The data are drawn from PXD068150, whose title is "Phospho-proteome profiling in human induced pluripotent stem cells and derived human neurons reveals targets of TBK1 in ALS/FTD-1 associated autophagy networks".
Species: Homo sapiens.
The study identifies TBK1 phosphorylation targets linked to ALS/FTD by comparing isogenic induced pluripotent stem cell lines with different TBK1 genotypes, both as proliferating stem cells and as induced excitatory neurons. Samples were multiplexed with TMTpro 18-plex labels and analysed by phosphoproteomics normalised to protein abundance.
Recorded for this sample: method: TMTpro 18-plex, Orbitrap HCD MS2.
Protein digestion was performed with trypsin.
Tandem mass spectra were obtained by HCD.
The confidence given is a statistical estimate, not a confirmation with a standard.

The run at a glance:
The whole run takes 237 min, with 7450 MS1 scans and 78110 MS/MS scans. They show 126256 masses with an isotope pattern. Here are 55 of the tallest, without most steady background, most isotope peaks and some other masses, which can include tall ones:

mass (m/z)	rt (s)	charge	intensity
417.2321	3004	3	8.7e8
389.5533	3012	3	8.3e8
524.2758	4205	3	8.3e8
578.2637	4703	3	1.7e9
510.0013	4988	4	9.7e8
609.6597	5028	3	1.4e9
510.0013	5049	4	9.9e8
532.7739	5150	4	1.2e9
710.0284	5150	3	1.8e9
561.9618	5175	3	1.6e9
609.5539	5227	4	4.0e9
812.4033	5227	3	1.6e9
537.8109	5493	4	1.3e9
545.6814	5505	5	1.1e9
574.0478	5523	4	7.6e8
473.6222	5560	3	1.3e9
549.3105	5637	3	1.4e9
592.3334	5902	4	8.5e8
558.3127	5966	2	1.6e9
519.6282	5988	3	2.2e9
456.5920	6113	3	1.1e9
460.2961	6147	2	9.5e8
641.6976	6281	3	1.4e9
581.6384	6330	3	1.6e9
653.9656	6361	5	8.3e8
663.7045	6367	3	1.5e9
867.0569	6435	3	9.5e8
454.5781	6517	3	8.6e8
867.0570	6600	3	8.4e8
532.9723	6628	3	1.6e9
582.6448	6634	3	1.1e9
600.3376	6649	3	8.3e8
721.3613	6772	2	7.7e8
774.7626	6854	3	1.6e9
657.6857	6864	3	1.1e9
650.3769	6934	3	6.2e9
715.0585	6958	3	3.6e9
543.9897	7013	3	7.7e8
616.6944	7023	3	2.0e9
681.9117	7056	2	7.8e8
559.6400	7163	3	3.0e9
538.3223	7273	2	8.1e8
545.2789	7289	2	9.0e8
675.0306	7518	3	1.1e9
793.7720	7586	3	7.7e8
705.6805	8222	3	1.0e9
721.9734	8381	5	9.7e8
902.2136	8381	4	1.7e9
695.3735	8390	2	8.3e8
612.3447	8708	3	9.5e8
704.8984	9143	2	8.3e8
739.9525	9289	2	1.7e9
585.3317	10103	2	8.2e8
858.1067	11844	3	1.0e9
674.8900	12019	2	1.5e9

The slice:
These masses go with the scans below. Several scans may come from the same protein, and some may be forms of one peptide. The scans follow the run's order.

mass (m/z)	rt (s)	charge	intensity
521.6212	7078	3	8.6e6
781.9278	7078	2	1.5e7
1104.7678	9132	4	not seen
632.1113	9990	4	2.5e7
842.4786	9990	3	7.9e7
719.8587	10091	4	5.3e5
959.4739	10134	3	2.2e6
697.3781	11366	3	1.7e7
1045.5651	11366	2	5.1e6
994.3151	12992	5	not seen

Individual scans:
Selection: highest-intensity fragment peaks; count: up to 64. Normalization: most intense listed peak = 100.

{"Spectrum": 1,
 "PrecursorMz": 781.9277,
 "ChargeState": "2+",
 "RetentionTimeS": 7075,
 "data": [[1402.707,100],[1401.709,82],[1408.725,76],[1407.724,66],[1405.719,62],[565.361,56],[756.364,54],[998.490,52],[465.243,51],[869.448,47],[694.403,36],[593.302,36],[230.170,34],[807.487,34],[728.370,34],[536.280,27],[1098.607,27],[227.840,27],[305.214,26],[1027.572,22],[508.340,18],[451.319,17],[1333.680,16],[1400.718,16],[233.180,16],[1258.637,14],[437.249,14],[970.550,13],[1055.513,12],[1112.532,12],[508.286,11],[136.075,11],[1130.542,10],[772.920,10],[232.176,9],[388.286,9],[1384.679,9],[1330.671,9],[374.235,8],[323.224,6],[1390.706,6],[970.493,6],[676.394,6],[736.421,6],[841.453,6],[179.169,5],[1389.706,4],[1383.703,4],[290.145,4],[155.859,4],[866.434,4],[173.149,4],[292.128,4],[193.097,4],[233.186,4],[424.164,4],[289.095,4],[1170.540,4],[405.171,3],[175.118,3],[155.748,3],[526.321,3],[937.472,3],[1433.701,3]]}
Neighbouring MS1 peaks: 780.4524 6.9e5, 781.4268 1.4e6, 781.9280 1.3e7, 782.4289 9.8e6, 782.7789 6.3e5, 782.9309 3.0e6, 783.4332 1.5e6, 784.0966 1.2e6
ID: (+304.21)-C(+57.02)AGYLEGGK(+304.21), near certain
Peak annotations:
y3+: 565.36
b4+: 756.36
b6+: 998.49
b1+: 465.24
b5+: 869.45
y4+: 694.40
b3+: 593.30
y5+: 807.49
a4+: 728.37
b2+: 536.28
y8+: 1098.61
tag ion: 305.21
y7+: 1027.57
y2+: 508.34
y1+: 451.32
a1+: 437.25
y6+: 970.55
b7+: 1055.51
b8+: 1112.53
a2+: 508.29
imm(Y): 136.08
precursor-H2O++: 772.92
a6+: 970.49
y4-H2O+: 676.39
a5+: 841.45
internal AGY: 292.13

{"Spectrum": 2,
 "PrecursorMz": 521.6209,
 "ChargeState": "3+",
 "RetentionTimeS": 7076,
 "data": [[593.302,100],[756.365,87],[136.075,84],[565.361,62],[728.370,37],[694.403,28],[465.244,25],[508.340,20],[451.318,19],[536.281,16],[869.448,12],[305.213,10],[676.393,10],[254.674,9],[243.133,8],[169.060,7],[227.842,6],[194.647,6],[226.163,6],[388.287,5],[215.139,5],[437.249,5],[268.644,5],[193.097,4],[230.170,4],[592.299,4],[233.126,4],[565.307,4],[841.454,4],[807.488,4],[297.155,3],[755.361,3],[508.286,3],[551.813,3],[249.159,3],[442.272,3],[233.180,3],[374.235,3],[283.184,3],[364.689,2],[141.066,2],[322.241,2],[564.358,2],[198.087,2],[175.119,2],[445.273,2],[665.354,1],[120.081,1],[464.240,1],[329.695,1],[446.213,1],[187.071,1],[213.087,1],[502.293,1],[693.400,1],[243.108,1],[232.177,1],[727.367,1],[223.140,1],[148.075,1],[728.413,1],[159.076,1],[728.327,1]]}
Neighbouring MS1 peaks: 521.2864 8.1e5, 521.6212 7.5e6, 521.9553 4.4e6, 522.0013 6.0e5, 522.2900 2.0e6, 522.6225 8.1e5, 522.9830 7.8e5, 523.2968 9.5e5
The same neutral mass as scan 1, at another charge and at about the same time. The peaks in common include scan 1's b3+, b4+, b5+, y1+, y2+, y3+, y4+ and y5+.
ID: (+304.21)-C(+57.02)AGYLEGGK(+304.21), near certain
Peak annotations:
b3+: 593.30
b4+: 756.37
imm(Y): 136.08
y3+: 565.36
a4+: 728.37
y4+: 694.40
b1+: 465.24
y2+: 508.34
y1+: 451.32
b2+: 536.28
b5+: 869.45
tag ion: 305.21
y4-H2O+: 676.39
y2++: 254.67
internal LE: 243.13
internal EG-H2O: 169.06
y1++: 226.16
internal LE-CO: 215.14
a1+: 437.25
a3+: 565.31
a5+: 841.45
y5+: 807.49
a2+: 508.29
y3++: 283.18
internal EG: 187.07
internal EG-CO: 159.08

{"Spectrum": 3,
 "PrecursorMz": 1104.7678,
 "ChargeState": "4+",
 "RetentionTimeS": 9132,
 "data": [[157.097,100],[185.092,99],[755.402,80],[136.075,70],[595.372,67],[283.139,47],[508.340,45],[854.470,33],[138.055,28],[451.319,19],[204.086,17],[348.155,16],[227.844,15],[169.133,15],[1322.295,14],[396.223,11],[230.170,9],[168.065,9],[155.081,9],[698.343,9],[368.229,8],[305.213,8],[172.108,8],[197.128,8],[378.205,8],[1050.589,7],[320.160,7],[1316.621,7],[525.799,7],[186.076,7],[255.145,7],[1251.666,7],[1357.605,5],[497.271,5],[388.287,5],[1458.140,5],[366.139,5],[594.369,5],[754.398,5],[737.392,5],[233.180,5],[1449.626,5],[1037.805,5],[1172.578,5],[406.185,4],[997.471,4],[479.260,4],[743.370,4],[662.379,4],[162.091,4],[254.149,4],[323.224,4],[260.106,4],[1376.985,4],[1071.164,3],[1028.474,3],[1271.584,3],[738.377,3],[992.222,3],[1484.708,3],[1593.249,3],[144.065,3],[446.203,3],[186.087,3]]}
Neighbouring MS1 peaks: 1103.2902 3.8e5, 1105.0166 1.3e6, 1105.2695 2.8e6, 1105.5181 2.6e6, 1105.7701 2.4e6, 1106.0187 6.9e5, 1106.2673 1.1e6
ID: (+304.21)-GQITS(+79.97)NMFC(+57.02)AGYLEGGK(+304.21)DSC(+57.02)QGDSGGPVVC(+57.02)SGK(+304.21), long shot; alternatively (+304.21)-GQIT(+79.97)SNMFC(+57.02)AGYLEGGK(+304.21)DSC(+57.02)QGDSGGPVVC(+57.02)SGK(+304.21), long shot; alternatively (+304.21)-GQITSNMFC(+57.02)AGYLEGGK(+304.21)DS(+79.97)C(+57.02)QGDSGGPVVC(+57.02)SGK(+304.21), long shot
Positional isomers that this scan does not fully resolve.
Peak annotations, assuming the first:
y4+: 755.40
imm(Y): 136.08
y3+: 595.37
y2+: 508.34
y5+: 854.47
y1+: 451.32
tag ion: 305.21
y4++: 378.21
y7+: 1050.59
y7++: 525.80
y10+: 1251.67
y4-H2O+: 737.39
internal GGK(+304.21)D: 662.38
internal GPV: 254.15
y4-NH3+: 738.38
internal VVC(+57.02)S: 446.20

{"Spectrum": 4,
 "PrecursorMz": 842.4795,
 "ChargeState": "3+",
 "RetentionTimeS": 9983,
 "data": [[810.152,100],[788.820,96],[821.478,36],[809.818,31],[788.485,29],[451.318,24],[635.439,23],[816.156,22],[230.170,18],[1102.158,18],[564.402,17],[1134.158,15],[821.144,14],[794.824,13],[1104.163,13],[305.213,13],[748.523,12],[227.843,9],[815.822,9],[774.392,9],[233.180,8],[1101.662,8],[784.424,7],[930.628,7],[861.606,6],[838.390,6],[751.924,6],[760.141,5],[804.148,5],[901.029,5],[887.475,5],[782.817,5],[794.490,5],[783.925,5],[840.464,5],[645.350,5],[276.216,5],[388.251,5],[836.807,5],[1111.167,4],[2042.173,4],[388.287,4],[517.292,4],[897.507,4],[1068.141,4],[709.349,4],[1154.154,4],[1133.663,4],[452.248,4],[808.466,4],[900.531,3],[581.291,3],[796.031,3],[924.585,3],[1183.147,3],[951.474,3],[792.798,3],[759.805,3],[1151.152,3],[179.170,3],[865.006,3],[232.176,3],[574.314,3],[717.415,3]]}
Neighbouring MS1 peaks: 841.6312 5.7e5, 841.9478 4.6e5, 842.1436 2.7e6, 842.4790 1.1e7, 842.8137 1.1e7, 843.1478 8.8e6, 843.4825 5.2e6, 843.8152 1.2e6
ID: (+304.21)-M(+15.99)EGAEINK(+304.21)S(+79.97)LLALK(+304.21), near certain
Peak annotations:
precursor-CH4SO+++ iso1: 821.48
precursor-H3PO4+++: 809.82
y1+: 451.32
y3+: 635.44
y2+: 564.40
precursor-CH4SO+++: 821.14
tag ion: 305.21
y4+: 748.52
b5-CH4SO+: 774.39
b9-H3PO4++ iso1: 784.42
y6-H3PO4+: 930.63
y5+: 861.61
b5+: 838.39
y10-NH3++ iso1: 901.03
b6-CH4SO+: 887.48
b9-H3PO4++: 783.93
b10-H3PO4++: 840.46
b4-CH4SO+: 645.35
precursor-NH3+++: 836.81
b2-CH4SO+: 517.29
b4+: 709.35
b1+: 452.25
y10-NH3++: 900.53
b2+: 581.29
b6+: 951.47
b3-CH4SO+: 574.31

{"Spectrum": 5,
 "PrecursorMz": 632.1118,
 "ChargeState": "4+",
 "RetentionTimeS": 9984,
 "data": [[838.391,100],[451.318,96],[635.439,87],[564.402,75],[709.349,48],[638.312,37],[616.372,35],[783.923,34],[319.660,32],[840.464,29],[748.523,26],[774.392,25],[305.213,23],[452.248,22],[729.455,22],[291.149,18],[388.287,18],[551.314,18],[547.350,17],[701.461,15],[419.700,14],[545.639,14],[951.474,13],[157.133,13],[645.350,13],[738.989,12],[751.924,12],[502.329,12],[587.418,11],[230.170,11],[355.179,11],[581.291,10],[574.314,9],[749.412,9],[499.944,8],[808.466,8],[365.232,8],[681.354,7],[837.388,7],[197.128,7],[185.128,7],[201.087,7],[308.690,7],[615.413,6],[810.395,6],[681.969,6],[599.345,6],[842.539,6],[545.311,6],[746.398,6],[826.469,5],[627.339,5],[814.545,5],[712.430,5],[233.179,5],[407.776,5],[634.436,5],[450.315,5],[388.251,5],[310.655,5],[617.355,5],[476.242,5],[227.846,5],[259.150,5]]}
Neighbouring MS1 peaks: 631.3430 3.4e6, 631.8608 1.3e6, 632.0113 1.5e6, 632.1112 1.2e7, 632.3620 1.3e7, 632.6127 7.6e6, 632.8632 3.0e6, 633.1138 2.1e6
The same neutral mass as scan 4, at another charge and at about the same time. The peaks in common include scan 4's b2+, b4+, b5+, b6+, y1+, y2+, y3+ and y4+.
ID: (+304.21)-M(+15.99)EGAEINK(+304.21)S(+79.97)LLALK(+304.21), near certain
Peak annotations:
b5+: 838.39
y1+: 451.32
y3+: 635.44
y2+: 564.40
b4+: 709.35
b3+: 638.31
b9-H3PO4++: 783.92
b10-H3PO4++: 840.46
y4+: 748.52
b5-CH4SO+: 774.39
tag ion: 305.21
b1+: 452.25
internal NK(+304.21): 547.35
b6+: 951.47
internal LA-CO: 157.13
b4-CH4SO+: 645.35
y8-H3PO4++: 738.99
b2+: 581.29
b3-CH4SO+: 574.31
b8++: 749.41
a4+: 681.35
internal LA: 185.13
internal AE: 201.09
a5+: 810.40
y7-H3PO4++: 681.97
internal K(+304.21)S(+79.97)LL: 826.47

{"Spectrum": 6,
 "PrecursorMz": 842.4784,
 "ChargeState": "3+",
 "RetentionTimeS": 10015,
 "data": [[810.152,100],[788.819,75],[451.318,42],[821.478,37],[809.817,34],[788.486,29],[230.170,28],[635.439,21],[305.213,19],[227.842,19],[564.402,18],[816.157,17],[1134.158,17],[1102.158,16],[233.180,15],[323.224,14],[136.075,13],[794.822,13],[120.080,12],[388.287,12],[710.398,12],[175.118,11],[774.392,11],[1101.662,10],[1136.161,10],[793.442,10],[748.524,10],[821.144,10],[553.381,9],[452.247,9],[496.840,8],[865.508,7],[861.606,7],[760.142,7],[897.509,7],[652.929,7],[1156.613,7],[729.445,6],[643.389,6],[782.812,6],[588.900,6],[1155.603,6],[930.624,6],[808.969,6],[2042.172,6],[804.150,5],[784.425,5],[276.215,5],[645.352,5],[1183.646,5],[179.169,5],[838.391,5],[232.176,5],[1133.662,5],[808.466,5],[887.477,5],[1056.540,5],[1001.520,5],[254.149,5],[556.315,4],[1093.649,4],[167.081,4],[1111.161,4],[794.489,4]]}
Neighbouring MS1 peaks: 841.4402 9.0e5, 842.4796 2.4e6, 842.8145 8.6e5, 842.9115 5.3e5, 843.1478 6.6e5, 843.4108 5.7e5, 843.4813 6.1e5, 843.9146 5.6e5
Same precursor as scan 4. Shared peaks include that scan's b1+, b5+, y1+, y2+, y3+, y4+ and y5+.
ID: (+304.21)-M(+15.99)EGAEINK(+304.21)S(+79.97)LLALK(+304.21), near certain
Peak annotations:
y1+: 451.32
precursor-H3PO4+++: 809.82
y3+: 635.44
tag ion: 305.21
y2+: 564.40
b5-CH4SO+: 774.39
y4+: 748.52
precursor-CH4SO+++: 821.14
b1+: 452.25
y5+: 861.61
y6-H3PO4+: 930.62
b4-CH4SO+: 645.35
b5+: 838.39
b6-CH4SO+: 887.48
b7-CH4SO+: 1001.52

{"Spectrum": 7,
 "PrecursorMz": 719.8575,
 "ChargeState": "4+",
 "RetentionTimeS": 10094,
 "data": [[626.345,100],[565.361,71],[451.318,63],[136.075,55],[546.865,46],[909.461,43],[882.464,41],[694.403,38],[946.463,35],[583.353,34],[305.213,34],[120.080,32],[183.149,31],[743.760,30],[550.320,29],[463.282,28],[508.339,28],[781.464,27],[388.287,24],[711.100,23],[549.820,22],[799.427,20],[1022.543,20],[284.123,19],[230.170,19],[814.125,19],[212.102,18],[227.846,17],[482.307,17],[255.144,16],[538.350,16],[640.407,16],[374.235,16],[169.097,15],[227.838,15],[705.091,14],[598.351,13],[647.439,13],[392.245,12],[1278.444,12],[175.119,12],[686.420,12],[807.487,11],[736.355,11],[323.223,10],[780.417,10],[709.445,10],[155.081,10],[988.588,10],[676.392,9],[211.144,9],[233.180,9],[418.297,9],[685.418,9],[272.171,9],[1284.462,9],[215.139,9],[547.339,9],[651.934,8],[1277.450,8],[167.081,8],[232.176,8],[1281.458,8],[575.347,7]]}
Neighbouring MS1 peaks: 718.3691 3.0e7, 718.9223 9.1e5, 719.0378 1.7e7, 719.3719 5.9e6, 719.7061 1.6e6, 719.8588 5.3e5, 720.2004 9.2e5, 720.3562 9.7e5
Against scan 2, this peptide measures about 1313.56 Da heavier. Recurring here: scan 2's y1+, y2+, y3+, y4+ and y5+.
ID: (+304.21)-SAYPGQ(+0.98)ITSNM(+15.99)FC(+57.02)AGYLEGGK(+304.21), near certain
Peak annotations:
b3+: 626.35
y3+: 565.36
y1+: 451.32
imm(Y): 136.08
b6+: 909.46
y4+: 694.40
tag ion: 305.21
imm(F): 120.08
b2+: 463.28
y2+: 508.34
b7+: 1022.54
internal PGQ(+0.98): 284.12
a3+: 598.35
b1+: 392.25
y5+: 807.49
b5+: 780.42
internal PG: 155.08
y4-H2O+: 676.39
internal IT: 215.14

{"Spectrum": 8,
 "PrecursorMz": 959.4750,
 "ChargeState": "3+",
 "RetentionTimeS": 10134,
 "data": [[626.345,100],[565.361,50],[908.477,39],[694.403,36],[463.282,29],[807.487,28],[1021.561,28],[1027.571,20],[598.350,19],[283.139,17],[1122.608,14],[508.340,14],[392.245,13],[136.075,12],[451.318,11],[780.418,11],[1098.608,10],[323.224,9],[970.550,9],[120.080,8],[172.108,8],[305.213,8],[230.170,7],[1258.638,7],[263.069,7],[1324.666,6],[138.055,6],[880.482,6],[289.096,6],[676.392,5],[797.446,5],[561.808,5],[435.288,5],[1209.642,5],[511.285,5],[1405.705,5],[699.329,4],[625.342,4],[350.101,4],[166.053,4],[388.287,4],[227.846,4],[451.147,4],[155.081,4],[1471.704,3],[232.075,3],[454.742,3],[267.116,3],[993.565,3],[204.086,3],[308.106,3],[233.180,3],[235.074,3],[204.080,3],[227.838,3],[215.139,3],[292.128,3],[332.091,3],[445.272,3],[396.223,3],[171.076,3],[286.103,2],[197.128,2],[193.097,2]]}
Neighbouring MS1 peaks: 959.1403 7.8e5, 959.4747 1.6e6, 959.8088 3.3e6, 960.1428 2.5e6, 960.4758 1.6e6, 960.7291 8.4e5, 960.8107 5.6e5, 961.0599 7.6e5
The same neutral mass as scan 7, in a different charge state. A modification may sit on another residue here, which would move the fragments between the two sites. Recurring here: that scan's b2+, b3+, b5+, y1+, y2+, y3+, y4+ and y5+.
ID: (+304.21)-SAYPGQITSN(+0.98)M(+15.99)FC(+57.02)AGYLEGGK(+304.21), near certain
Peak annotations:
b3+: 626.35
y3+: 565.36
b6+: 908.48
y4+: 694.40
b2+: 463.28
y5+: 807.49
b7+: 1021.56
y7+: 1027.57
a3+: 598.35
internal PGQ: 283.14
b8+: 1122.61
y2+: 508.34
b1+: 392.25
imm(Y): 136.08
y1+: 451.32
b5+: 780.42
y8+: 1098.61
y6+: 970.55
imm(F): 120.08
tag ion: 305.21
y9+: 1258.64
internal N(+0.98)M(+15.99): 263.07
b10+: 1324.67
a6+: 880.48
internal C(+57.02)AG: 289.10
y4-H2O+: 676.39
a2+: 435.29
b9+: 1209.64
y10+: 1405.71
internal SN(+0.98)M(+15.99): 350.10
internal TSN(+0.98)M(+15.99): 451.15
internal PG: 155.08
b11+: 1471.70
internal C(+57.02)A: 232.08
a7+: 993.57
internal FC(+57.02): 308.11
internal N(+0.98)M(+15.99)-CO: 235.07
internal C(+57.02)A-CO: 204.08
internal IT: 215.14
internal AGY: 292.13
internal SN(+0.98)M(+15.99)-H2O: 332.09
b2-H2O+: 445.27
internal PGQI: 396.22
internal IT-H2O: 197.13

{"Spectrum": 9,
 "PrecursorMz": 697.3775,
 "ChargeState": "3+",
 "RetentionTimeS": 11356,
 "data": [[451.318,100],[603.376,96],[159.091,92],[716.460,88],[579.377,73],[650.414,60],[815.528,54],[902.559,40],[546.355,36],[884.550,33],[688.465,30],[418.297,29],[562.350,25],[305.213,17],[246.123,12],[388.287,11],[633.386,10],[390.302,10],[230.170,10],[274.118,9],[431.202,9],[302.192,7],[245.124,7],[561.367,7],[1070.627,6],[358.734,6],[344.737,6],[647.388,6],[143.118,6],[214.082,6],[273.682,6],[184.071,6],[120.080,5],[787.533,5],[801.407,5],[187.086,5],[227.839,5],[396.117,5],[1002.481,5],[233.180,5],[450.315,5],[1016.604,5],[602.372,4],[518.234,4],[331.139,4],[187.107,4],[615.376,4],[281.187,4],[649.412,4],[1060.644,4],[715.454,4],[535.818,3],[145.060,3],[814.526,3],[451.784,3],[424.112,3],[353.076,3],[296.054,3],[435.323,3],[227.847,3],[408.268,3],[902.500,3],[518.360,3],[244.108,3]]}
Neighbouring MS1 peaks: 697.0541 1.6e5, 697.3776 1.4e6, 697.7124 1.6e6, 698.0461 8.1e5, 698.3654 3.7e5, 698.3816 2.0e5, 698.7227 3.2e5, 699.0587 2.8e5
ID: (+304.21)-LQGIVSWGSGC(+47.98)AQK(+304.21), very likely
Peak annotations:
y1+: 451.32
b3+: 603.38
imm(W): 159.09
b4+: 716.46
y2+: 579.38
y3+: 650.41
b5+: 815.53
b6+: 902.56
b2+: 546.36
b6-H2O+: 884.55
a4+: 688.47
b1+: 418.30
y2-NH3+: 562.35
tag ion: 305.21
internal SW-CO: 246.12
y3-NH3+: 633.39
a1+: 390.30
internal SW: 274.12
y2-H2O+: 561.37
b7-H2O+: 1070.63
a5+: 787.53
y4+: 801.41
y7+: 1002.48
internal SWG: 331.14
internal VS: 187.11
internal GS: 145.06
internal GSGC(+47.98): 353.08
internal SGC(+47.98): 296.05
a2+: 518.36
internal WG: 244.11

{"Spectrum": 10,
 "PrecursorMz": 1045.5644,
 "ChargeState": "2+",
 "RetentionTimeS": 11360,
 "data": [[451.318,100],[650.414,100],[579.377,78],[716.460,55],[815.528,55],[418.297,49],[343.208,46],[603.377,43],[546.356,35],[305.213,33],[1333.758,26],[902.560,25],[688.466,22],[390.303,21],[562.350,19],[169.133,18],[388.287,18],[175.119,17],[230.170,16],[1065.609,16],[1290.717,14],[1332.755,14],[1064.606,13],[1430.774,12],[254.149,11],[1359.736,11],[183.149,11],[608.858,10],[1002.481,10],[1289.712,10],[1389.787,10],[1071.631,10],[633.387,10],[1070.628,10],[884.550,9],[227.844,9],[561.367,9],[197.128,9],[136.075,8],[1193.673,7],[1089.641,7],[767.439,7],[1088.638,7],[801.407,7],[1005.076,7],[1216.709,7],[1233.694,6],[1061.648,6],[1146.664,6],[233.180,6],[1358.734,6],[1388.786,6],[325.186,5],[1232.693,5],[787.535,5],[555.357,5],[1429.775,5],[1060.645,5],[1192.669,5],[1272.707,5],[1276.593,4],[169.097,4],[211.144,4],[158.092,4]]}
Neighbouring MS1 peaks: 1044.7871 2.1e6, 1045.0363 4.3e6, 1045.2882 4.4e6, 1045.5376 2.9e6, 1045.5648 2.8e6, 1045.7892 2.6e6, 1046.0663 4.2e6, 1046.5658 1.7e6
The same neutral mass as scan 9, in a different charge state and at about the same time. Recurring here: scan 9's b4+, b5+, b6+, y1+, y2+, y3+, y4+ and y7+.
ID: (+304.21)-LQGIVSWGSGC(+47.98)AQK(+304.21), very likely
Peak annotations:
y1+: 451.32
y3+: 650.41
y2+: 579.38
b4+: 716.46
b5+: 815.53
b1+: 418.30
b3+: 603.38
b2+: 546.36
tag ion: 305.21
b6+: 902.56
a4+: 688.47
a1+: 390.30
y2-NH3+: 562.35
b10+ iso1: 1290.72
y7+: 1002.48
b10+: 1289.71
b7-H2O+ iso1: 1071.63
y3-NH3+: 633.39
b7-H2O+: 1070.63
b6-H2O+: 884.55
y2-H2O+: 561.37
b7+ iso1: 1089.64
b7+: 1088.64
y4+: 801.41
b9+ iso1: 1233.69
b9+: 1232.69
a5+: 787.54
a7+: 1060.65

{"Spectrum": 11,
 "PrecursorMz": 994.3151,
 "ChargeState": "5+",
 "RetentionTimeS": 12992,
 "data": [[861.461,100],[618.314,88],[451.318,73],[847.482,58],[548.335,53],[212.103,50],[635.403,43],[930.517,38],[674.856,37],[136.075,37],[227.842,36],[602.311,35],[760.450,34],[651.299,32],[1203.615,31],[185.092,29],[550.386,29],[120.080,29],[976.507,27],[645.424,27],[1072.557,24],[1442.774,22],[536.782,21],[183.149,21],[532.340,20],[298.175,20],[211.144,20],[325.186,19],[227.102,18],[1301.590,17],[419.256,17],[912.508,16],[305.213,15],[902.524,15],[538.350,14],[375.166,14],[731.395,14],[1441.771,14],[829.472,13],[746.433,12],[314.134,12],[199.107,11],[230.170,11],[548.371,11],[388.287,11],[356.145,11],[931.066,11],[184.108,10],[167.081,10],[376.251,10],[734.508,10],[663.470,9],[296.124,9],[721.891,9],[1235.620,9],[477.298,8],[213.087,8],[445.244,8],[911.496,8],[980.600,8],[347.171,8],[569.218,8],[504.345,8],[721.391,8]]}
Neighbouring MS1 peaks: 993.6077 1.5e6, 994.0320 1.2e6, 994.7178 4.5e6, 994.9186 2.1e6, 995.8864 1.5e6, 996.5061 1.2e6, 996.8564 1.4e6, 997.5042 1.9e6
ID: (+304.21)-ATAPTDPNYIILAPLNPGSQLLRPVYQEDTIPEESGS(+79.97)PSK(+304.21), likely; alternatively (+304.21)-ATAPTDPNYIILAPLNPGSQLLRPVYQEDTIPEES(+79.97)GSPSK(+304.21), long shot
Positional isomers that this scan does not fully resolve.
Peak annotations, assuming the first:
b6+: 861.46
y1+: 451.32
b3+: 548.34
y3+: 635.40
imm(Y): 136.08
y9-H3PO4++: 602.31
y9++: 651.30
y9-H3PO4+: 1203.62
b8+: 1072.56
internal PLN: 325.19
y9+: 1301.59
tag ion: 305.21
y2+: 538.35
internal PNY: 375.17
b5+: 746.43
internal PTD: 314.13
internal PEE: 356.15
b1+: 376.25
internal PTD-H2O: 296.12
b9+: 1235.62
b2+: 477.30

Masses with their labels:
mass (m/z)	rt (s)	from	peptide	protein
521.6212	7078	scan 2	(+304.21)-C(+57.02)AGYLEGGK(+304.21)	PRSS1 of Bos taurus, a contaminant
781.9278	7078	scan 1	(+304.21)-C(+57.02)AGYLEGGK(+304.21)	PRSS1 of Bos taurus, a contaminant
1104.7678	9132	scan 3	(+304.21)-GQITS(+79.97)NMFC(+57.02)AGYLEGGK(+304.21)DSC(+57.02)QGDSGGPVVC(+57.02)SGK(+304.21) (only a guess)	PRSS1 of Bos taurus, a contaminant, if the peptide is right
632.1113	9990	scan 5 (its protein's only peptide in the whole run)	(+304.21)-M(+15.99)EGAEINK(+304.21)S(+79.97)LLALK(+304.21)	KIF2C (rests on one peptide)
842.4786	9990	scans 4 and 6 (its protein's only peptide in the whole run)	(+304.21)-M(+15.99)EGAEINK(+304.21)S(+79.97)LLALK(+304.21)	KIF2C (rests on one peptide)
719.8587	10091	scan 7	(+304.21)-SAYPGQ(+0.98)ITSNM(+15.99)FC(+57.02)AGYLEGGK(+304.21)	PRSS1 of Bos taurus, a contaminant
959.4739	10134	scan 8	(+304.21)-SAYPGQITSN(+0.98)M(+15.99)FC(+57.02)AGYLEGGK(+304.21)	PRSS1 of Bos taurus, a contaminant
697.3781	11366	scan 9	(+304.21)-LQGIVSWGSGC(+47.98)AQK(+304.21)	PRSS1 of Bos taurus, a contaminant
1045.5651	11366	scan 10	(+304.21)-LQGIVSWGSGC(+47.98)AQK(+304.21)	PRSS1 of Bos taurus, a contaminant
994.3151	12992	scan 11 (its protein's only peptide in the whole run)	(+304.21)-ATAPTDPNYIILAPLNPGSQLLRPVYQEDTIPEESGS(+79.97)PSK(+304.21) (site uncertain)	RGS3 (rests on one peptide)

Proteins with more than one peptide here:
- Scans 1, 2, 7, 8, 9 and 10: 3 peptides of Serine protease 1 (PRSS1, P00760, Bos taurus), a common contaminant. These scans cover residues 173-193 and 210-223 of its 246 residues. Scan 3 may belong here too.